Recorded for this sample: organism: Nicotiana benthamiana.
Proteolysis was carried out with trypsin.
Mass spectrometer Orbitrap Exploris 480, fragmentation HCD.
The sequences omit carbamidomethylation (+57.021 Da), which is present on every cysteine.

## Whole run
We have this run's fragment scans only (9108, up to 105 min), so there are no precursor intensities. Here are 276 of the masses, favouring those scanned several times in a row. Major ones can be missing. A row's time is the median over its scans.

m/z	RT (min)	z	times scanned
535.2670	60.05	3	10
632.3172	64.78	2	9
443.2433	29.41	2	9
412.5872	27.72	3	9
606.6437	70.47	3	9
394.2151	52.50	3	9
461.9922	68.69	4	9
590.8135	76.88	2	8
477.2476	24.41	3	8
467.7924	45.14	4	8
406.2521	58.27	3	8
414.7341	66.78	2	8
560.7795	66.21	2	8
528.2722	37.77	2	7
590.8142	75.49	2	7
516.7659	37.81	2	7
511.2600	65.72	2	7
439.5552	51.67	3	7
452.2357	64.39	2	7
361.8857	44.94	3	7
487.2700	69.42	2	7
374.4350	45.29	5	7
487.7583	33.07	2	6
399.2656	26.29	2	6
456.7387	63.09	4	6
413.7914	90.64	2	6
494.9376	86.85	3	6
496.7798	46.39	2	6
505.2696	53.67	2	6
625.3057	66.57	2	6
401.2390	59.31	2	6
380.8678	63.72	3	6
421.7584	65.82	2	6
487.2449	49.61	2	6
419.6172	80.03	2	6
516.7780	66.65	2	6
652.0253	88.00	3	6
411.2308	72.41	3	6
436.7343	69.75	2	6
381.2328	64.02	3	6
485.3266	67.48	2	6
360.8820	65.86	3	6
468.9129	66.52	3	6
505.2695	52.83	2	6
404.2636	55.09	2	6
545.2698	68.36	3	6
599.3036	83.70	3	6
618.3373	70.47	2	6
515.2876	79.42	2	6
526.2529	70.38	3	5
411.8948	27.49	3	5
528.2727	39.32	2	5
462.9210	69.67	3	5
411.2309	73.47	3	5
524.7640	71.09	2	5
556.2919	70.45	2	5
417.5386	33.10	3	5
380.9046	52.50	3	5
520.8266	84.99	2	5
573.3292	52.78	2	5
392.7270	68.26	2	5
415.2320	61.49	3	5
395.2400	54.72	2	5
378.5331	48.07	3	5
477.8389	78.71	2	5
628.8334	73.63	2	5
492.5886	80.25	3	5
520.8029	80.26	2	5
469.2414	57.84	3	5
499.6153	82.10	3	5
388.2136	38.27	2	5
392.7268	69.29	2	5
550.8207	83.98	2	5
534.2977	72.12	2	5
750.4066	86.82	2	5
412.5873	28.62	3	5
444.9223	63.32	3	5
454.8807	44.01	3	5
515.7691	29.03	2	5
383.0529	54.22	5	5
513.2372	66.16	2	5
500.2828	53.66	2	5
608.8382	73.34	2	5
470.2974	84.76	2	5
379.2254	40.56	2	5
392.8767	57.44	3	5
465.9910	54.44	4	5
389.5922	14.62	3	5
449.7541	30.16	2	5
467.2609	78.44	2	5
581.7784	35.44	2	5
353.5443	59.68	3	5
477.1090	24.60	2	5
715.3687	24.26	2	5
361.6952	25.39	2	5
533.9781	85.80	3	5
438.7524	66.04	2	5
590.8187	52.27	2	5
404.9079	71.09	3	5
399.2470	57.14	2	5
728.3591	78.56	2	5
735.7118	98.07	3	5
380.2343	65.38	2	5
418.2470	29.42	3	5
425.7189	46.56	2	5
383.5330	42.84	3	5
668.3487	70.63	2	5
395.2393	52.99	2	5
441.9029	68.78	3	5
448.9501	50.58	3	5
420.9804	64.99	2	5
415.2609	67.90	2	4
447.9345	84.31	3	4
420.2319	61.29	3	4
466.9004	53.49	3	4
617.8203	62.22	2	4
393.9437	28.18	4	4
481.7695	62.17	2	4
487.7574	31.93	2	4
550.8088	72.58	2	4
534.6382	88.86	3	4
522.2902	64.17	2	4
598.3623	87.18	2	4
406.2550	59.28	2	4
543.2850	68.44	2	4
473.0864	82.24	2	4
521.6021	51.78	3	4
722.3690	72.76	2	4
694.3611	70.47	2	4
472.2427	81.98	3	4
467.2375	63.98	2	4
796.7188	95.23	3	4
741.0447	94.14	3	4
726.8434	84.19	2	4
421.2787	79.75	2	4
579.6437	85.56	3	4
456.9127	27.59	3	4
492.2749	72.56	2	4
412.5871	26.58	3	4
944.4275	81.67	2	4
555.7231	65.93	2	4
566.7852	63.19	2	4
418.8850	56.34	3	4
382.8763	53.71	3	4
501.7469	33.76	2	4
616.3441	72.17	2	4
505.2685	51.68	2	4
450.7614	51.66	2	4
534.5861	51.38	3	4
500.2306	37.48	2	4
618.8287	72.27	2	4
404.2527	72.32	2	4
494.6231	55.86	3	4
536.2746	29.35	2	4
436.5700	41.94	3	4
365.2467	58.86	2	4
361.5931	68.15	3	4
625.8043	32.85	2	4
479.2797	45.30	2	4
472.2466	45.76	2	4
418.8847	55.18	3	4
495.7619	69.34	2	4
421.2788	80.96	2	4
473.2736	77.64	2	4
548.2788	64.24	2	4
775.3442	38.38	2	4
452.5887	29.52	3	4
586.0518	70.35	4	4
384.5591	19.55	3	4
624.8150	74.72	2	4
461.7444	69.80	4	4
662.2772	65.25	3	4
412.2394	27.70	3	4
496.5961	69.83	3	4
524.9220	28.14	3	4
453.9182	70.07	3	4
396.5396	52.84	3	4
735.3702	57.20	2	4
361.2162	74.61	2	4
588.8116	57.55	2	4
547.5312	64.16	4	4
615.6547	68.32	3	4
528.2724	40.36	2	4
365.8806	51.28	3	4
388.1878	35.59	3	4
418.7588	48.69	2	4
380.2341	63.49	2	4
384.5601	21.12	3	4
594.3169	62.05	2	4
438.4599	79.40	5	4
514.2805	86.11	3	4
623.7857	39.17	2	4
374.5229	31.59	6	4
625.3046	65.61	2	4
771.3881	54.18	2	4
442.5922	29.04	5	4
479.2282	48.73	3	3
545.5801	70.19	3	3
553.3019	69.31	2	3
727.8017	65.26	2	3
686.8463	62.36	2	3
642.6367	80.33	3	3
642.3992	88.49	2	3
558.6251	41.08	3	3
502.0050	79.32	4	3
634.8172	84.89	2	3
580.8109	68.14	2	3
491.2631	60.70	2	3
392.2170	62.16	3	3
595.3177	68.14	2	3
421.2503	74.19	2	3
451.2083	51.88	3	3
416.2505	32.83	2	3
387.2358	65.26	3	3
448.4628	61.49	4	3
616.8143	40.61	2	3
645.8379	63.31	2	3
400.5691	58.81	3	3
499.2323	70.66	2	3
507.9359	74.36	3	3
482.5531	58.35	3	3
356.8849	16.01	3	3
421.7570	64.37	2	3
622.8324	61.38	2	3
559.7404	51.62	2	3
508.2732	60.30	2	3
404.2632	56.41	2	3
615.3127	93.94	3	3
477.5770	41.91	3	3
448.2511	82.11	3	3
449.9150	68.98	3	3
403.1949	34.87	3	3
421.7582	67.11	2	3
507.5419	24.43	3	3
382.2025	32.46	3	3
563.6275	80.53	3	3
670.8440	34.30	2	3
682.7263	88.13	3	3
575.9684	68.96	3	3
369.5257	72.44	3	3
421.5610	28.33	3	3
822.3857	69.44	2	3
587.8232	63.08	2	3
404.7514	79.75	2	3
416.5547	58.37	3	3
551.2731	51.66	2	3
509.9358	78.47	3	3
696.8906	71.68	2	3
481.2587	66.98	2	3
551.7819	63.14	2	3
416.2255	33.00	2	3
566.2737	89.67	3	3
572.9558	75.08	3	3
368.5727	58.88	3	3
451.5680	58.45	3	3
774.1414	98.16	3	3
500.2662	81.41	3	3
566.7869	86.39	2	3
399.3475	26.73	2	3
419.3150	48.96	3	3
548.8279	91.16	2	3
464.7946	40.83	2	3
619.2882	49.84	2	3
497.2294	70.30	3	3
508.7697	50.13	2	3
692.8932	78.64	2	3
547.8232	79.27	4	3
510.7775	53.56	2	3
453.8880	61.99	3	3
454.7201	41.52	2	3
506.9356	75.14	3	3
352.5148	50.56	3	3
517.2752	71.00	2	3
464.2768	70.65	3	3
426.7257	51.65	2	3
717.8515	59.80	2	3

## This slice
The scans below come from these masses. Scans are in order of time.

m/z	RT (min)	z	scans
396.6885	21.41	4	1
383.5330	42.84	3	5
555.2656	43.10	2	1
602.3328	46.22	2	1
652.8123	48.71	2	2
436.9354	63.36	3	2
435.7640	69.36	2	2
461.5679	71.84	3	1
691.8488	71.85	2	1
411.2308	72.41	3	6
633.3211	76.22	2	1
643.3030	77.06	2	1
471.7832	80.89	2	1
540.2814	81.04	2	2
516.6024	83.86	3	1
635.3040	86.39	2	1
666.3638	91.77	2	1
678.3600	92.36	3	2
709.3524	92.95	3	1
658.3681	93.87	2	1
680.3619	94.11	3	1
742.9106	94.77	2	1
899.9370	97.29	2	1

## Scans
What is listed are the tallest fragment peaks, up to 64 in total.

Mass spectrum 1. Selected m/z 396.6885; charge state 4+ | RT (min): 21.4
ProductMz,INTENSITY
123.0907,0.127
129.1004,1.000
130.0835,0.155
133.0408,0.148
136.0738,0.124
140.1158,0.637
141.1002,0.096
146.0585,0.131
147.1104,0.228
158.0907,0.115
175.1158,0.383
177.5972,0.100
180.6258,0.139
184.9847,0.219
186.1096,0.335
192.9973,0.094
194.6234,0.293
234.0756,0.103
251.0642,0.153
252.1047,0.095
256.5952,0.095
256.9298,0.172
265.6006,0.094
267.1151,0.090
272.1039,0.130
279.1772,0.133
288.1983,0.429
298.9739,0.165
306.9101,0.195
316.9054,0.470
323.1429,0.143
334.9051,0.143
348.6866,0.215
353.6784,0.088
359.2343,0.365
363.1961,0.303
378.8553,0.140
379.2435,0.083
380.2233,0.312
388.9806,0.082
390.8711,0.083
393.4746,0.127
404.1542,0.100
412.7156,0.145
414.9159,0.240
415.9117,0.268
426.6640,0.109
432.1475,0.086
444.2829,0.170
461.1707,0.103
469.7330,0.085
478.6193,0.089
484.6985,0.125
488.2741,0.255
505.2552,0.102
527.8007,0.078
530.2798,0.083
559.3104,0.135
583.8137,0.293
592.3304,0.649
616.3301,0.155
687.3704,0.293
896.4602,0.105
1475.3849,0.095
Proposed peptide: CKDGNANHAQEALR
P(correct): 98%
Lower-ranked matches: n/a
Matched peaks: 133.0408 (a1+); 158.0907 (y1-NH3+); 175.1158 (y1+); 272.1039 (b2-NH3+); 288.1983 (y2+); 323.1429 (internal ANH); 359.2343 (y3+); 404.1542 (b3+); 412.7156 (y7++); 461.1707 (b4+); 469.7330 (y8++); 484.6985 (b9++); 488.2741 (y4+); 505.2552 (y9++); 616.3301 (y5+); 687.3704 (y6+)

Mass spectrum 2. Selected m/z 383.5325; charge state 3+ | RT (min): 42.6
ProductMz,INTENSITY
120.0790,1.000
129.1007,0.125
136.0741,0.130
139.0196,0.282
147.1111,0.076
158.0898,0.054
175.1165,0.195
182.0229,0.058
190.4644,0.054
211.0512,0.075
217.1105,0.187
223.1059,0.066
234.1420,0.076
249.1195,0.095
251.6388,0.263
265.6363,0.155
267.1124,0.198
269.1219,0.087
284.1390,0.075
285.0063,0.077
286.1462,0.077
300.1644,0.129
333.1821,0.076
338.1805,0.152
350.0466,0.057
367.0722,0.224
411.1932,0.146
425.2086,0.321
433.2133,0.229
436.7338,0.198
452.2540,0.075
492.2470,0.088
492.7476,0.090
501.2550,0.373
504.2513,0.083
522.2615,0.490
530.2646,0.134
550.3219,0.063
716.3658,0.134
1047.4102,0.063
Proposed peptide: FERPPPSYR
P(correct): 99%
Lower-ranked matches: n/a
Matched peaks: 120.0790 (imm(F)); 136.0741 (imm(Y)); 158.0898 (y1-NH3+); 175.1165 (y1+); 217.1105 (b3++); 249.1195 (a2+); 265.6363 (b4++); 286.1462 (internal ER); 338.1805 (y2+); 425.2086 (y3+); 433.2133 (b3+); 436.7338 (y7++); 492.2470 (y8-H2O++); 492.7476 (y8-H2O++ 13C); 501.2550 (y8++); 504.2513 (y4-H2O+); 522.2615 (y4+); 530.2646 (b4+); 716.3658 (y6+)

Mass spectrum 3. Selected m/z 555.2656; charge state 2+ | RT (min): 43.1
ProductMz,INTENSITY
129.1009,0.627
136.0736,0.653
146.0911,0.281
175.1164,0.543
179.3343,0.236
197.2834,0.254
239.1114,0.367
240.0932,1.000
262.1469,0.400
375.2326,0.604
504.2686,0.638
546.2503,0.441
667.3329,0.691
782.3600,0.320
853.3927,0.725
Proposed peptide: QQADYELSR
P(correct): 99%
Lower-ranked matches: n/a
Matched peaks: 136.0736 (imm(Y)); 175.1164 (y1+); 239.1114 (b2-H2O+); 240.0932 (b2-NH3+); 262.1469 (y2+); 375.2326 (y3+); 504.2686 (y4+); 546.2503 (precursor-H2O++); 667.3329 (y5+); 782.3600 (y6+); 853.3927 (y7+)

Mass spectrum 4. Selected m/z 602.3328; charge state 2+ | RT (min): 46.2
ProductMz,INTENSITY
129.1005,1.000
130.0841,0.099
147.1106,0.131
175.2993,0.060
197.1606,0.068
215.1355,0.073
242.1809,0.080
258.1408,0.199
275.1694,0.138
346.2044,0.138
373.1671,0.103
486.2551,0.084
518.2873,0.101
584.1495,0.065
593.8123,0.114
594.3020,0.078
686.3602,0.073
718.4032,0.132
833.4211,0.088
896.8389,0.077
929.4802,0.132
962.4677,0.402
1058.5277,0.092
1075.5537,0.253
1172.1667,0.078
Proposed peptide: KLEDSLTAAQK
P(correct): 99%
Lower-ranked matches: n/a
Matched peaks: 129.1005 (y1-H2O+); 130.0841 (y1-NH3+); 147.1106 (y1+); 215.1355 (internal LT); 242.1809 (b2+); 258.1408 (y2-NH3+); 275.1694 (y2+); 346.2044 (y3+); 486.2551 (b4+); 518.2873 (y5+); 593.8123 (precursor-NH3++); 686.3602 (b6+); 718.4032 (y7+); 833.4211 (y8+); 929.4802 (b9+); 962.4677 (y9+); 1058.5277 (y10-NH3+); 1075.5537 (y10+)

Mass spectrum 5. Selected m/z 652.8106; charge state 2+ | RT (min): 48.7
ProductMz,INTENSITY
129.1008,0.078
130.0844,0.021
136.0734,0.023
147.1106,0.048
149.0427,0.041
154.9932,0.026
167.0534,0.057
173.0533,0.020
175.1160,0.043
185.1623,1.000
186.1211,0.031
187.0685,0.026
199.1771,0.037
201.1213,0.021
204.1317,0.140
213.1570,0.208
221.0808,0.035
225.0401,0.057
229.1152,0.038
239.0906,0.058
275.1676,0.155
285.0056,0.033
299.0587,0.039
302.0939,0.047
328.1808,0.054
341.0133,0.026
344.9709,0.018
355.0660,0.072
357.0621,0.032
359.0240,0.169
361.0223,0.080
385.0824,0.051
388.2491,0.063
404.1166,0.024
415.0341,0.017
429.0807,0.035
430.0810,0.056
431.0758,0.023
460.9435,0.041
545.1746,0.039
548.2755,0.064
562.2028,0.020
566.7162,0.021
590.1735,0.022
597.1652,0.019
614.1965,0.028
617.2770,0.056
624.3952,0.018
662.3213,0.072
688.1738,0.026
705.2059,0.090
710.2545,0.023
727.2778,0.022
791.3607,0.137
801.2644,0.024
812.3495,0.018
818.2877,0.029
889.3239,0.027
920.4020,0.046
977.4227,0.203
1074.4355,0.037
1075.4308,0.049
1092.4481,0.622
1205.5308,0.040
Proposed peptide: VIDGEENCIAGK
P(correct): 99%
Lower-ranked matches: n/a
Matched peaks: 129.1008 (y1-H2O+); 130.0844 (y1-NH3+); 147.1106 (y1+); 173.0533 (internal DG); 185.1623 (a2+); 186.1211 (y2-H2O+); 187.0685 (internal GE); 201.1213 (internal ID-CO); 204.1317 (y2+); 213.1570 (b2+); 229.1152 (internal ID); 275.1676 (y3+); 302.0939 (internal DGE); 328.1808 (b3+); 388.2491 (y4+); 404.1166 (internal ENC); 548.2755 (y5+); 662.3213 (y6+); 791.3607 (y7+); 920.4020 (y8+); 977.4227 (y9+); 1074.4355 (y10-H2O+); 1075.4308 (y10-NH3+); 1092.4481 (y10+); 1205.5308 (y11+)

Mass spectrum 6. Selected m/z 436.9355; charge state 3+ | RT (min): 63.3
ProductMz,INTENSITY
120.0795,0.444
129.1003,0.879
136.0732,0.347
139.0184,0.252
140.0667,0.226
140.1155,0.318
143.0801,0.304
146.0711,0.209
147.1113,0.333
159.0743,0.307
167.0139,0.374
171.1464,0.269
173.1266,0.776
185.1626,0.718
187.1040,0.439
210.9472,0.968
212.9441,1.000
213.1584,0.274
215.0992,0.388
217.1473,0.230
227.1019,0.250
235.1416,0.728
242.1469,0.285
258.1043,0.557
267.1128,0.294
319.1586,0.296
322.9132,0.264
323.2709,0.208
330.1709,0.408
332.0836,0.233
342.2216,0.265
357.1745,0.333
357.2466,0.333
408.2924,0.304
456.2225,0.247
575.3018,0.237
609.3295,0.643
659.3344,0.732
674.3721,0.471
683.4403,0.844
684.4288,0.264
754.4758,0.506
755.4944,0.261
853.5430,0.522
Proposed peptide: VDAAVVAPTKPLK
P(correct): 99%
Lower-ranked matches: n/a
Matched peaks: 129.1003 (y1-H2O+); 147.1113 (y1+); 187.1040 (a2+); 215.0992 (b2+); 342.2216 (y6++); 357.1745 (b4+); 357.2466 (y3+); 683.4403 (y6+); 754.4758 (y7+); 853.5430 (y8+)

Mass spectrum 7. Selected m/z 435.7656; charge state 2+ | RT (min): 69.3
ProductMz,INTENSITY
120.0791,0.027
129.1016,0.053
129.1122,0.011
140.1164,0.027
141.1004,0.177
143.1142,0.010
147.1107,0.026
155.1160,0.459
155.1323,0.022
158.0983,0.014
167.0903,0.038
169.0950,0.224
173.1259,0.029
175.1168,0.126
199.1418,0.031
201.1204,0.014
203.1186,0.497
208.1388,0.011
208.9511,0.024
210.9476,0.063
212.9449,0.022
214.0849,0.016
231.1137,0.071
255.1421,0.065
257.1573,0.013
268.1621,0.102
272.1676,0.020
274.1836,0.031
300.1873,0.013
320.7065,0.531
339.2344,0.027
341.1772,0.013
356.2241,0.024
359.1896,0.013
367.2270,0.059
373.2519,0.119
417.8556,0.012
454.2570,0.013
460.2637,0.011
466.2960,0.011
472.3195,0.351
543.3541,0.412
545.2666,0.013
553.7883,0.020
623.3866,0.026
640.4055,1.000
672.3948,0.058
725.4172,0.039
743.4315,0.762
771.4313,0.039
Proposed peptide: VMPAVVVR
P(correct): 99%
Lower-ranked matches: n/a
Matched peaks: 129.1122 (imm(R)); 141.1004 (internal PA-CO); 169.0950 (internal PA); 175.1168 (y1+); 199.1418 (internal VV); 203.1186 (a2+); 231.1137 (b2+); 257.1573 (y2-NH3+); 268.1621 (internal PAV); 274.1836 (y2+); 320.7065 (y6++); 356.2241 (y3-NH3+); 367.2270 (internal PAVV); 373.2519 (y3+); 466.2960 (internal PAVVV); 472.3195 (y4+); 543.3541 (y5+); 640.4055 (y6+)

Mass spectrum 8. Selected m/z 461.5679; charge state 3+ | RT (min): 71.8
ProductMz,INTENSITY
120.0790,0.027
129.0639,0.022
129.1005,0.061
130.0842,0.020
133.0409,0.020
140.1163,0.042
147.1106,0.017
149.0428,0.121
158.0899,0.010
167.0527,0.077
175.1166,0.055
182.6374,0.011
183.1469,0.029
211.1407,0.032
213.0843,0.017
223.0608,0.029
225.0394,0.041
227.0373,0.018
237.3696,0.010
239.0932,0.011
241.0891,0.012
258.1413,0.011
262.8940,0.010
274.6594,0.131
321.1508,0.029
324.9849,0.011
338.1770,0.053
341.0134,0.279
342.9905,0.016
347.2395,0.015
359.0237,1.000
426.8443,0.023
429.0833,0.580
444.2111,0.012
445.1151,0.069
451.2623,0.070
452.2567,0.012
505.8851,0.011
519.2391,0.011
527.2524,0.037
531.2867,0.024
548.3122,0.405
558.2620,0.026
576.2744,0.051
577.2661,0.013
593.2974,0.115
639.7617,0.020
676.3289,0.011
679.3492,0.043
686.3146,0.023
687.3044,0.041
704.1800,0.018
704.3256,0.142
Proposed peptide: KGFEGGQMPLYR
P(correct): 99%
Lower-ranked matches: n/a
Matched peaks: 120.0790 (imm(F)); 158.0899 (y1-NH3+); 175.1166 (y1+); 274.6594 (y4++); 321.1508 (y2-NH3+); 338.1770 (y2+); 451.2623 (y3+); 531.2867 (y4-NH3+); 548.3122 (y4+); 558.2620 (b6-H2O+); 576.2744 (b6+); 676.3289 (a7+); 679.3492 (y5+); 686.3146 (b7-H2O+); 687.3044 (b7-NH3+); 704.3256 (b7+)

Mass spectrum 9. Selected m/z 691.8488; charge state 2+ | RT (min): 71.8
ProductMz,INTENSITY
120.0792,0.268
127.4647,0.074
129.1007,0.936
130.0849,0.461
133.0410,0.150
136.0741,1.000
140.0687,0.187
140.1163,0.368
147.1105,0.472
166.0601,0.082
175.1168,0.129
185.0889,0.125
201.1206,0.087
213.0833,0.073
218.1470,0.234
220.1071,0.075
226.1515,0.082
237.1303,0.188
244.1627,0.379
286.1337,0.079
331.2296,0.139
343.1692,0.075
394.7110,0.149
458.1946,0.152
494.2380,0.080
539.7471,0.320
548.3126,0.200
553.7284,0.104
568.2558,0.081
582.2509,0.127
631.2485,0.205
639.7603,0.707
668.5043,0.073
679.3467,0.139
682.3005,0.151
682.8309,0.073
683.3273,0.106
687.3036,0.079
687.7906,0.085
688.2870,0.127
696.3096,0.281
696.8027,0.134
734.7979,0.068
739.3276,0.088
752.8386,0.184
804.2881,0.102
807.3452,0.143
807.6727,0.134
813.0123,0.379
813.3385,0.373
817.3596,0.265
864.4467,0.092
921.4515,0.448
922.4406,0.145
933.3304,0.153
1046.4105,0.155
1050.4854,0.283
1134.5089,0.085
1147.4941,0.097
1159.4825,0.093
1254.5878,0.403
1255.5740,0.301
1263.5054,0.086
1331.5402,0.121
Same neutral mass as scan 8, at another charge and at about the same time. Shared peaks include scan 8's y1+, y4+ and y5+.
Proposed peptide: KGFEGGQMPLYR
P(correct): 99%
Lower-ranked matches: n/a
Matched peaks: 120.0792 (imm(F)); 136.0741 (imm(Y)); 175.1168 (y1+); 458.1946 (b9-NH3++); 548.3126 (y4+); 679.3467 (y5+); 682.8309 (precursor-H2O++); 683.3273 (precursor-NH3++); 687.3036 (b7-NH3+); 817.3596 (b8-H2O+); 864.4467 (y7+); 921.4515 (y8+); 1050.4854 (y9+); 1254.5878 (y11+)

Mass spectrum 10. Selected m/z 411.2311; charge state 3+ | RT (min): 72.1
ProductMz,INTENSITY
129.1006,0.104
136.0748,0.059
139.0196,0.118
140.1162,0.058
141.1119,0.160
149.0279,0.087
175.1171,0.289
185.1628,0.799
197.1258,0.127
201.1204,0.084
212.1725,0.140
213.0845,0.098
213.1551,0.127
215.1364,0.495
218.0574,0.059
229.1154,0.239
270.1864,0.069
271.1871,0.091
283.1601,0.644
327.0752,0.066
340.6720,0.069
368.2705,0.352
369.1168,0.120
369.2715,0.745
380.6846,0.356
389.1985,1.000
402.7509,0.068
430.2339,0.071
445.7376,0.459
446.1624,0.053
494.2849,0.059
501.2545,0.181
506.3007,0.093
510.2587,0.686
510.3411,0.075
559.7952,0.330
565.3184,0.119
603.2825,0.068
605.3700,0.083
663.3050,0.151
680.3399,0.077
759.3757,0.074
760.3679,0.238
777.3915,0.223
Proposed peptide: LVELPDAYRR
P(correct): 99%
Lower-ranked matches: n/a
Matched peaks: 136.0748 (imm(Y)); 175.1171 (y1+); 185.1628 (a2+); 201.1204 (internal VE-CO); 213.0845 (internal PD); 213.1551 (b2+); 229.1154 (internal VE); 283.1601 (y4++); 340.6720 (y5++); 380.6846 (y6-NH3++); 389.1985 (y6++); 445.7376 (y7++); 494.2849 (y3+); 501.2545 (y8-H2O++); 510.2587 (y8++); 559.7952 (y9++); 565.3184 (y4+); 603.2825 (internal PDAYR); 663.3050 (y5-NH3+); 680.3399 (y5+); 759.3757 (y6-H2O+); 760.3679 (y6-NH3+); 777.3915 (y6+)

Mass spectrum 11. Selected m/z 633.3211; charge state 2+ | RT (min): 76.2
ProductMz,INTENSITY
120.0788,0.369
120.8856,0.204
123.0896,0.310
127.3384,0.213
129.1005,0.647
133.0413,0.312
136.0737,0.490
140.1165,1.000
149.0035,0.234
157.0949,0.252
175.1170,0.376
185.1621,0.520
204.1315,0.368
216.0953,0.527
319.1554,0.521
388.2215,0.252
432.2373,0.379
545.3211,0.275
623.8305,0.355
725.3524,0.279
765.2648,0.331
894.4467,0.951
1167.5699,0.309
Proposed peptide: VGSQSDFLIDGK
P(correct): 98%
Lower-ranked matches: n/a
Matched peaks: 120.0788 (imm(F)); 129.1005 (a2+); 157.0949 (b2+); 204.1315 (y2+); 319.1554 (y3+); 432.2373 (y4+); 545.3211 (y5+); 894.4467 (y8+)

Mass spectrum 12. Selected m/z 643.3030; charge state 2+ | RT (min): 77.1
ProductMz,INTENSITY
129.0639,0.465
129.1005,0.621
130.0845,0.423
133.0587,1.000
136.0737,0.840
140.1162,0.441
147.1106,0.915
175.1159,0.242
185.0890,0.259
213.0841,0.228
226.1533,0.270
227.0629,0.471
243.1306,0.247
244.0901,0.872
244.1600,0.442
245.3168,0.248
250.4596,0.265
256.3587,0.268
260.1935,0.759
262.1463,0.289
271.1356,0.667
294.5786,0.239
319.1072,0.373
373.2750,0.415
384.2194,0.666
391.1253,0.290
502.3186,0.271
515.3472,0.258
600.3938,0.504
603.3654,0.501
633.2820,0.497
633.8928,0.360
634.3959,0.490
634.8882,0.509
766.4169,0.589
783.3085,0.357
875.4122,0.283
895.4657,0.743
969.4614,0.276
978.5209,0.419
Proposed peptide: DQM[Oxidation]EYTEILK
P(correct): 99%
Lower-ranked matches: n/a
Matched peaks: 129.1005 (y1-H2O+); 130.0845 (y1-NH3+); 136.0737 (imm(Y)); 147.1106 (y1+); 227.0629 (b2-NH3+); 244.0901 (b2+); 260.1935 (y2+); 373.2750 (y3+); 391.1253 (b3+); 502.3186 (y4+); 603.3654 (y5+); 766.4169 (y6+); 895.4657 (y7+)

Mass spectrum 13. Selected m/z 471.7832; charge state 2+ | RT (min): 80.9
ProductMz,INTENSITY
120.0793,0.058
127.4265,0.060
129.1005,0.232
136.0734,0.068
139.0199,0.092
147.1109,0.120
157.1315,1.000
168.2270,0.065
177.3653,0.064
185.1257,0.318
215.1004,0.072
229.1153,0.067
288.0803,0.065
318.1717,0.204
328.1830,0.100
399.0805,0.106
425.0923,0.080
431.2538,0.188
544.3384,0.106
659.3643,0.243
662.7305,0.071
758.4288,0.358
Proposed peptide: AIVDIIGNK
P(correct): 99%
Lower-ranked matches: n/a
Matched peaks: 129.1005 (y1-H2O+); 147.1109 (y1+); 157.1315 (a2+); 185.1257 (b2+); 215.1004 (internal VD); 229.1153 (internal DI); 318.1717 (y3+); 328.1830 (internal IVD); 431.2538 (y4+); 544.3384 (y5+); 659.3643 (y6+); 758.4288 (y7+)

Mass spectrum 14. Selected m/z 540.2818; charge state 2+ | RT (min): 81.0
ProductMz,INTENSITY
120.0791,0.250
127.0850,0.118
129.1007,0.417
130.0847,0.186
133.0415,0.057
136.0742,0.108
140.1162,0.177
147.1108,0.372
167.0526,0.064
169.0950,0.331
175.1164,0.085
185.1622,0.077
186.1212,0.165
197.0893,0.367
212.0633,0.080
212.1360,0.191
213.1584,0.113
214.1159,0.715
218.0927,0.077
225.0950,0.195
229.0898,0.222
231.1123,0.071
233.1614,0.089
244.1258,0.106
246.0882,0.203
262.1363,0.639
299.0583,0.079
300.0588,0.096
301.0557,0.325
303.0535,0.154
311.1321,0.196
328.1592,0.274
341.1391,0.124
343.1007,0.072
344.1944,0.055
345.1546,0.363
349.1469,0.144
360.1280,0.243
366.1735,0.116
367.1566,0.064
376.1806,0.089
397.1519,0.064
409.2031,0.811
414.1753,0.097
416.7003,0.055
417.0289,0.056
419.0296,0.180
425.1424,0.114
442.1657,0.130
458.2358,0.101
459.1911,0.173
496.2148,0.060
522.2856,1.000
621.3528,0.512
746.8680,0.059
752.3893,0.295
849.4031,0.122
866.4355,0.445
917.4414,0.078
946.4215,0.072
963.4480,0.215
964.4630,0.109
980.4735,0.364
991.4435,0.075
Proposed peptide: VNNMVLFDK
P(correct): 99%
Lower-ranked matches: n/a
Matched peaks: 120.0791 (imm(F)); 129.1007 (y1-H2O+); 130.0847 (y1-NH3+); 147.1108 (y1+); 185.1622 (internal VL-CO); 186.1212 (a2+); 197.0893 (b2-NH3+); 213.1584 (internal VL); 214.1159 (b2+); 218.0927 (internal NM-CO); 229.0898 (internal NN); 231.1123 (internal MV); 244.1258 (y2-H2O+); 246.0882 (internal NM); 262.1363 (y2+); 311.1321 (b3-NH3+); 328.1592 (b3+); 344.1944 (internal MVL); 345.1546 (internal NMV); 360.1280 (internal NNM); 376.1806 (internal LFD); 409.2031 (y3+); 442.1657 (b4-NH3+); 458.2358 (internal NMVL); 459.1911 (b4+); 522.2856 (y4+); 621.3528 (y5+); 752.3893 (y6+); 849.4031 (y7-NH3+); 866.4355 (y7+); 963.4480 (y8-NH3+); 980.4735 (y8+)

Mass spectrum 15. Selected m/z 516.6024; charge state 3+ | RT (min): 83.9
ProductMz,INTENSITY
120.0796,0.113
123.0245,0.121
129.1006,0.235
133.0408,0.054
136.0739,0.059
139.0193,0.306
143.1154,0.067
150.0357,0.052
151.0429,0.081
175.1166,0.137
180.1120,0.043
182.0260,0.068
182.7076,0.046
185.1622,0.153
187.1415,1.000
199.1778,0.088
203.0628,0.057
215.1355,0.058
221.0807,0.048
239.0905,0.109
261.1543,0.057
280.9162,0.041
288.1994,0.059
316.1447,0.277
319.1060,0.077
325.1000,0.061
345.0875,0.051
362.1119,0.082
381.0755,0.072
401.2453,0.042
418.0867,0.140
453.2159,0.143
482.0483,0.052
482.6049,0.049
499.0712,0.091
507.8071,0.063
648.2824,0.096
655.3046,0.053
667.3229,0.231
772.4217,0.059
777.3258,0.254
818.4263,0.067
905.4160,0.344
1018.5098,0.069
Proposed peptide: TISDLIKEETQDR
P(correct): 99%
Lower-ranked matches: n/a
Matched peaks: 175.1166 (y1+); 187.1415 (a2+); 203.0628 (internal SD); 215.1355 (b2+); 316.1447 (internal ISD); 453.2159 (y7++); 648.2824 (y5+); 667.3229 (y11++); 777.3258 (y6+); 905.4160 (y7+); 1018.5098 (y8+)

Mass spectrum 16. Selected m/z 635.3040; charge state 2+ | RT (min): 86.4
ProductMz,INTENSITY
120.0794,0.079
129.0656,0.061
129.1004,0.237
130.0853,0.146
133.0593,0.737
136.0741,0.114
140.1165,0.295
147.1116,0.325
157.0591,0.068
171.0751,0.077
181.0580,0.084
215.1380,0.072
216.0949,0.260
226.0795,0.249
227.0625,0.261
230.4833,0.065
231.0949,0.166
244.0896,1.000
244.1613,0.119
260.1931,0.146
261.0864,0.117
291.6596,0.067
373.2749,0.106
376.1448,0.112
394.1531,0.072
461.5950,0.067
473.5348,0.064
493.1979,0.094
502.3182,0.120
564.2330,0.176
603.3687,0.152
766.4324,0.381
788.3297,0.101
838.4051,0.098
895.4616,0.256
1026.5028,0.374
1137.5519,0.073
Against scan 12, this peptide measures about 16.00 Da lighter. The peaks in common include scan 12's b2+, y1+, y2+, y3+, y4+, y5+, y6+ and y7+.
Proposed peptide: DQMEYTEILK
P(correct): 99%
Lower-ranked matches: n/a
Matched peaks: 129.1004 (y1-H2O+); 130.0853 (y1-NH3+); 136.0741 (imm(Y)); 147.1116 (y1+); 216.0949 (a2+); 226.0795 (b2-H2O+); 227.0625 (b2-NH3+); 231.0949 (internal TE); 244.0896 (b2+); 260.1931 (y2+); 261.0864 (internal ME); 373.2749 (y3+); 376.1448 (internal EYT-H2O); 394.1531 (internal EYT); 502.3182 (y4+); 603.3687 (y5+); 766.4324 (y6+); 895.4616 (y7+); 1026.5028 (y8+); 1137.5519 (y9-NH3+)

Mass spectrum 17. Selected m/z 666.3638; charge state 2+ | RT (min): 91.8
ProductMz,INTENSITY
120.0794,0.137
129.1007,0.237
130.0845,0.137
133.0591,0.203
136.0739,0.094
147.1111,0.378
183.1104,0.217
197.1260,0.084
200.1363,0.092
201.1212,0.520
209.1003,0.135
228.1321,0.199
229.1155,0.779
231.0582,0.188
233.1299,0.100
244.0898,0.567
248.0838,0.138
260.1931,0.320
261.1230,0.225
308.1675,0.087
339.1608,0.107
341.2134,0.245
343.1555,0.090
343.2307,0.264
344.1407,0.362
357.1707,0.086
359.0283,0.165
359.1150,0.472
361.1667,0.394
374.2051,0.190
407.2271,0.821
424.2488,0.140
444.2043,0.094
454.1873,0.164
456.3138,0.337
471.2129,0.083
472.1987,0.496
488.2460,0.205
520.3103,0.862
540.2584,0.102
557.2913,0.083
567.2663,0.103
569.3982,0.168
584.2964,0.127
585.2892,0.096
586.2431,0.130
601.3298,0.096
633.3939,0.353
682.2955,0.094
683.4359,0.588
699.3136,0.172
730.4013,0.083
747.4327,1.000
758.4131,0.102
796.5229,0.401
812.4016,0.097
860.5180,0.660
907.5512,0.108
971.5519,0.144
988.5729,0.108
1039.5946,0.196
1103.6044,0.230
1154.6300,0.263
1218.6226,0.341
Proposed peptide: IDDQLNIIM[Oxidation]IK
P(correct): 99%
Lower-ranked matches: n/a
Matched peaks: 129.1007 (y1-H2O+); 130.0845 (y1-NH3+); 147.1111 (y1+); 200.1363 (internal LN-CO); 201.1212 (a2+); 228.1321 (internal LN); 229.1155 (b2+); 231.0582 (internal DD); 233.1299 (internal IM[Oxidation]-CO); 244.0898 (internal DQ); 260.1931 (y2+); 261.1230 (internal IM[Oxidation]); 341.2134 (internal LNI); 343.2307 (y3-CH4SO+); 344.1407 (b3+); 357.1707 (internal DQL); 359.1150 (internal DDQ); 374.2051 (internal IIM[Oxidation]); 407.2271 (y3+); 444.2043 (a4+); 454.1873 (b4-H2O+); 456.3138 (y4-CH4SO+); 471.2129 (internal DQLN); 472.1987 (b4+); 488.2460 (internal NIIM[Oxidation]); 520.3103 (y4+); 567.2663 (b5-H2O+); 569.3982 (y5-CH4SO+); 633.3939 (y5+); 682.2955 (b6-NH3+); 683.4359 (y6-CH4SO+); 730.4013 (y6-NH3+); 747.4327 (y6+); 796.5229 (y7-CH4SO+); 812.4016 (b7+); 860.5180 (y7+); 971.5519 (y8-NH3+); 988.5729 (y8+); 1103.6044 (y9+); 1154.6300 (y10-CH4SO+); 1218.6226 (y10+)

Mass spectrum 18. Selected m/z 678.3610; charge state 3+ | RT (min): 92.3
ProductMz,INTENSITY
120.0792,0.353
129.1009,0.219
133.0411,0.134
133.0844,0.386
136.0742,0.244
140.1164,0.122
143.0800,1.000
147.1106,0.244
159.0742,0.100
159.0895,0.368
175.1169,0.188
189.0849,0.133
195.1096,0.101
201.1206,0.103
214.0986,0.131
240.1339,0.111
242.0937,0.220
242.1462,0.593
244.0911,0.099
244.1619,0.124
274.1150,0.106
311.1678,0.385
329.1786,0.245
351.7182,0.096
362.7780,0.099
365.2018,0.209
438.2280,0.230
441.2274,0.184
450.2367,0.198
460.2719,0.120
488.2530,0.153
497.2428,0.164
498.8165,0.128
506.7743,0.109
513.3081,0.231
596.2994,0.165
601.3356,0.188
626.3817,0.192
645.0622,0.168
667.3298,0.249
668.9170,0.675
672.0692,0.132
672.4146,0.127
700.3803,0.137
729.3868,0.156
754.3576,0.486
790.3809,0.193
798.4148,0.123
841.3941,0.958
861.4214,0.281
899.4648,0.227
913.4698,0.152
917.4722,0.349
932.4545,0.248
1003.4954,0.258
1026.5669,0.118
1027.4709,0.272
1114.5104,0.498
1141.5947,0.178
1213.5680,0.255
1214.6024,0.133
Proposed peptide: RFPSLQSTIAAASNEALEK
P(correct): 99%
Lower-ranked matches: n/a
Matched peaks: 120.0792 (imm(F)); 129.1009 (y1-H2O+); 147.1106 (y1+); 311.1678 (internal SLQ-H2O); 329.1786 (internal SLQ); 365.2018 (b6++); 450.2367 (b8-H2O++); 460.2719 (y4+); 488.2530 (b4+); 506.7743 (b9-H2O++); 601.3356 (b5+); 729.3868 (b6+); 790.3809 (y7+); 798.4148 (b7-H2O+); 861.4214 (y8+); 899.4648 (b8-H2O+); 917.4722 (b8+); 932.4545 (y9+); 1003.4954 (y10+)

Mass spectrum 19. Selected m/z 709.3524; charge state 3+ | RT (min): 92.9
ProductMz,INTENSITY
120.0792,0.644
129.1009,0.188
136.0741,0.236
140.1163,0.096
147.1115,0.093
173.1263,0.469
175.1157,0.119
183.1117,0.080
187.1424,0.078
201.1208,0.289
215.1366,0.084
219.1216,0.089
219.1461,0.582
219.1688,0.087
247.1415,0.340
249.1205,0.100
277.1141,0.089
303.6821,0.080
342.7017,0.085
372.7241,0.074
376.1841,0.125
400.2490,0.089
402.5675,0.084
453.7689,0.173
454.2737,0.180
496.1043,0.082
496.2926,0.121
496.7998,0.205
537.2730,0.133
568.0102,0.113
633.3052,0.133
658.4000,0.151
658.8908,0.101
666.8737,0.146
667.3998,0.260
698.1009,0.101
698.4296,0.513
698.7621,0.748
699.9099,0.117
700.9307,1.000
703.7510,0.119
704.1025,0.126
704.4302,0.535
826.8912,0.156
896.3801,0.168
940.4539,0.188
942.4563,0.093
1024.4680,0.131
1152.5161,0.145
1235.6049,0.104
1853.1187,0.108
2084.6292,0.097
Proposed peptide: VFEVSLADLQKDEDQSFR
P(correct): 90%
Lower-ranked matches: n/a
Matched peaks: 120.0792 (imm(F)); 175.1157 (y1+); 219.1461 (a2+); 247.1415 (b2+); 376.1841 (b3+); 537.2730 (y4+); 633.3052 (y10++); 896.3801 (y7+); 940.4539 (y16++); 1024.4680 (y8+); 1152.5161 (y9+)

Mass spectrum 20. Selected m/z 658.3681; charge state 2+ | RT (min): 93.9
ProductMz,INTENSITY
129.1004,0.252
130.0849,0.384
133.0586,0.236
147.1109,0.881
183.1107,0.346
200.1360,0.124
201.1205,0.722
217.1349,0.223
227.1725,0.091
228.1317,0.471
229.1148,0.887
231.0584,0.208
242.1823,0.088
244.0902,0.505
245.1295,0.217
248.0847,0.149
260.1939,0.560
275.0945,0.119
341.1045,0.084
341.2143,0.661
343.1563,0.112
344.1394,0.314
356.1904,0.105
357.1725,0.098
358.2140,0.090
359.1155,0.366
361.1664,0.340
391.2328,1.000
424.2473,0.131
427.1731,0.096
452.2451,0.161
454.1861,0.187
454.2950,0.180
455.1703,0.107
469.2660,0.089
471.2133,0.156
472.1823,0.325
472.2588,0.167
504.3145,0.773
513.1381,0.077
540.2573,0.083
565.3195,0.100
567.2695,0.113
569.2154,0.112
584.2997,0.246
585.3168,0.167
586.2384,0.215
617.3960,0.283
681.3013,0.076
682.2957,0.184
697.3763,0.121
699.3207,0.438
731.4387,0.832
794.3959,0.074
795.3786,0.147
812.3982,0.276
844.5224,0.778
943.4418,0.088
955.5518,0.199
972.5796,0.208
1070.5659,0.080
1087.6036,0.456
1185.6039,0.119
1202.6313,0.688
Compared with scan 17, the neutral mass is about 15.99 Da lighter. Shared peaks include that scan's b2+, b3+, b7+, y1+ and y2+. Shifted by that mass: that scan's y3+ to 391.2328, y4+ to 504.3145, y5+ to 617.3960, y6+ to 731.4387, y7+ to 844.5224.
Proposed peptide: IDDQLNIIMIK
P(correct): 99%
Lower-ranked matches: n/a
Matched peaks: 129.1004 (y1-H2O+); 130.0849 (y1-NH3+); 147.1109 (y1+); 200.1360 (internal LN-CO); 201.1205 (a2+); 217.1349 (internal IM-CO); 227.1725 (internal II); 228.1317 (internal LN); 229.1148 (b2+); 231.0584 (internal DD); 242.1823 (y2-H2O+); 244.0902 (internal DQ); 245.1295 (internal IM); 260.1939 (y2+); 341.2143 (internal LNI); 344.1394 (b3+); 356.1904 (internal QLN); 357.1725 (internal DQL); 358.2140 (internal IIM); 359.1155 (internal DDQ); 391.2328 (y3+); 454.1861 (b4-H2O+); 454.2950 (internal LNII); 455.1703 (b4-NH3+); 471.2133 (internal DQLN); 504.3145 (y4+); 567.2695 (b5-H2O+); 617.3960 (y5+); 682.2957 (b6-NH3+); 699.3207 (b6+); 731.4387 (y6+); 794.3959 (b7-H2O+); 795.3786 (b7-NH3+); 812.3982 (b7+); 844.5224 (y7+); 955.5518 (y8-NH3+); 972.5796 (y8+); 1087.6036 (y9+); 1185.6039 (y10-NH3+); 1202.6313 (y10+)

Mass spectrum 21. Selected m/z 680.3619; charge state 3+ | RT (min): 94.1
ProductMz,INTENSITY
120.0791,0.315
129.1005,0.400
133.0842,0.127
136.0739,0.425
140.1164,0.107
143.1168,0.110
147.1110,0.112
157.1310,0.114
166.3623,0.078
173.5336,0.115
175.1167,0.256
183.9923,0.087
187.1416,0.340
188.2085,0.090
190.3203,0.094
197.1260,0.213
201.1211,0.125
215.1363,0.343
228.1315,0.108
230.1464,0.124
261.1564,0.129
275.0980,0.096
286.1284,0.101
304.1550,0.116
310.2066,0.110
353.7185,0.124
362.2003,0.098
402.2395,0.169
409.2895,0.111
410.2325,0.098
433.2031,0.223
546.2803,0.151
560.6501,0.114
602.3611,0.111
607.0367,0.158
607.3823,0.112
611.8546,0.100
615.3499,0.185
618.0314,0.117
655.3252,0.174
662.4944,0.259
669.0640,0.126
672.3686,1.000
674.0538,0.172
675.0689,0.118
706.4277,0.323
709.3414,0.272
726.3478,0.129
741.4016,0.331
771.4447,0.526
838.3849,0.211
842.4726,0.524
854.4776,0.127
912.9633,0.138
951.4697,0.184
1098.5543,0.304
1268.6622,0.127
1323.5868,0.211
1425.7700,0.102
Proposed peptide: ITLFLKEDQLEYLEER
P(correct): 99%
Lower-ranked matches: n/a
Matched peaks: 120.0791 (imm(F)); 136.0739 (imm(Y)); 175.1167 (y1+); 187.1416 (a2+); 197.1260 (b2-H2O+); 215.1363 (b2+); 304.1550 (y2+); 310.2066 (b3-H2O+); 362.2003 (internal TLF); 433.2031 (y3+); 546.2803 (y4+); 709.3414 (y5+); 726.3478 (y11++); 838.3849 (y6+); 912.9633 (y14++); 951.4697 (y7+); 1323.5868 (y10+)

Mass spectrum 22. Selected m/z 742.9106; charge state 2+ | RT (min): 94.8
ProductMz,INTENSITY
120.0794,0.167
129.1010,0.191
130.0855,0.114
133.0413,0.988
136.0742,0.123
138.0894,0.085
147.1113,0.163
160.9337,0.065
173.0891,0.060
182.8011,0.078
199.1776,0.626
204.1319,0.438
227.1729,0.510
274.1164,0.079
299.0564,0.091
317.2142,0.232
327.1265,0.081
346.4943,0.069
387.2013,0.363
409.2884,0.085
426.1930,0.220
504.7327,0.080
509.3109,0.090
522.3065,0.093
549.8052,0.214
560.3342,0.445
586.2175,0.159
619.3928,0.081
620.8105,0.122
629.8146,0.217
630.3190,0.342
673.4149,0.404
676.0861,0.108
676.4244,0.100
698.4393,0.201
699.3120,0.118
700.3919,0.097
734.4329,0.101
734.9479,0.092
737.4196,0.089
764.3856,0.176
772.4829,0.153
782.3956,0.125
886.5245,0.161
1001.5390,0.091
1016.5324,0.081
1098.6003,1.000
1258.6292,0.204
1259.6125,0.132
Proposed peptide: ILCPDNVIGSVIGK
P(correct): 99%
Lower-ranked matches: n/a
Matched peaks: 129.1010 (y1-H2O+); 130.0855 (y1-NH3+); 133.0413 (imm(C(cam))); 147.1113 (y1+); 199.1776 (a2+); 204.1319 (y2+); 227.1729 (b2+); 274.1164 (internal LC); 317.2142 (y3+); 327.1265 (internal PDN); 387.2013 (b3+); 426.1930 (internal PDNV); 549.8052 (y11++); 560.3342 (y6+); 620.8105 (y12-H2O++); 629.8146 (y12++); 673.4149 (y7+); 772.4829 (y8+); 886.5245 (y9+); 1098.6003 (y11+); 1258.6292 (y12+)

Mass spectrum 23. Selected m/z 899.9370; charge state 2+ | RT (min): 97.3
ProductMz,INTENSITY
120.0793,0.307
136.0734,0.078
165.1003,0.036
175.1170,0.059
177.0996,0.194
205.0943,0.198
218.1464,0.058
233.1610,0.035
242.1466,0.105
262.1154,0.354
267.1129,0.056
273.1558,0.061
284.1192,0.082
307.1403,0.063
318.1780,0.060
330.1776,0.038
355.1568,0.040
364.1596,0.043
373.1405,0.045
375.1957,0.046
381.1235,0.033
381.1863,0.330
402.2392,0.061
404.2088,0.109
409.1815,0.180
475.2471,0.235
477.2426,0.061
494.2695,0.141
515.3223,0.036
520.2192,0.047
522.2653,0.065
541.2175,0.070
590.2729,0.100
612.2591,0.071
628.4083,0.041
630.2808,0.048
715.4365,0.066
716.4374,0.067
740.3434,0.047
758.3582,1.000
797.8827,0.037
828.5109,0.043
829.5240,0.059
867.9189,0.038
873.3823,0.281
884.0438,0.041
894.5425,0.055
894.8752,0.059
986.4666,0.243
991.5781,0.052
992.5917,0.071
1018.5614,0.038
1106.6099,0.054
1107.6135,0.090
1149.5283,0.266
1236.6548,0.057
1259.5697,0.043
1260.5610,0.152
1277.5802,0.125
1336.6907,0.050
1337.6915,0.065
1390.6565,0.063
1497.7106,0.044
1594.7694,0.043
Proposed peptide: GFGFIQYLDPADAGEAK
P(correct): 99%
Lower-ranked matches: n/a
Matched peaks: 120.0793 (imm(F)); 136.0734 (imm(Y)); 177.0996 (a2+); 205.0943 (b2+); 218.1464 (y2+); 242.1466 (internal IQ); 262.1154 (b3+); 284.1192 (internal DPA); 318.1780 (internal GFI); 355.1568 (internal PADA); 381.1863 (a4+); 404.2088 (y4+); 409.1815 (b4+); 475.2471 (y5+); 494.2695 (a5+); 522.2653 (b5+); 541.2175 (internal PADAGE); 590.2729 (y6+); 740.3434 (y8-H2O+); 758.3582 (y8+); 797.8827 (y15++); 873.3823 (y9+); 986.4666 (y10+); 1149.5283 (y11+); 1259.5697 (y12-H2O+); 1260.5610 (y12-NH3+); 1277.5802 (y12+); 1390.6565 (y13+); 1594.7694 (y15+)

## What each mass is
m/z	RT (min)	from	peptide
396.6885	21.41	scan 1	CKDGNANHAQEALR
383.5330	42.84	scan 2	FERPPPSYR
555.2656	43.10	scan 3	QQADYELSR
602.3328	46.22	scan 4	KLEDSLTAAQK
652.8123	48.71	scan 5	VIDGEENCIAGK
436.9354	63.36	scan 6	VDAAVVAPTKPLK
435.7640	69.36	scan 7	VMPAVVVR
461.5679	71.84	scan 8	KGFEGGQMPLYR
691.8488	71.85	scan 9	KGFEGGQMPLYR
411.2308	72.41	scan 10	LVELPDAYRR
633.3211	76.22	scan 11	VGSQSDFLIDGK
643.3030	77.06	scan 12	DQM[Oxidation]EYTEILK
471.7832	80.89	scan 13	AIVDIIGNK
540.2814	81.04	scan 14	VNNMVLFDK
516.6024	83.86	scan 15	TISDLIKEETQDR
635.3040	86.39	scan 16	DQMEYTEILK
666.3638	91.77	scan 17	IDDQLNIIM[Oxidation]IK
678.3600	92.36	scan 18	RFPSLQSTIAAASNEALEK
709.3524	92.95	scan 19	VFEVSLADLQKDEDQSFR
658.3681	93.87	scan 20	IDDQLNIIMIK
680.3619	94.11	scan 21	ITLFLKEDQLEYLEER
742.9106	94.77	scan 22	ILCPDNVIGSVIGK
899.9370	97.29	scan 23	GFGFIQYLDPADAGEAK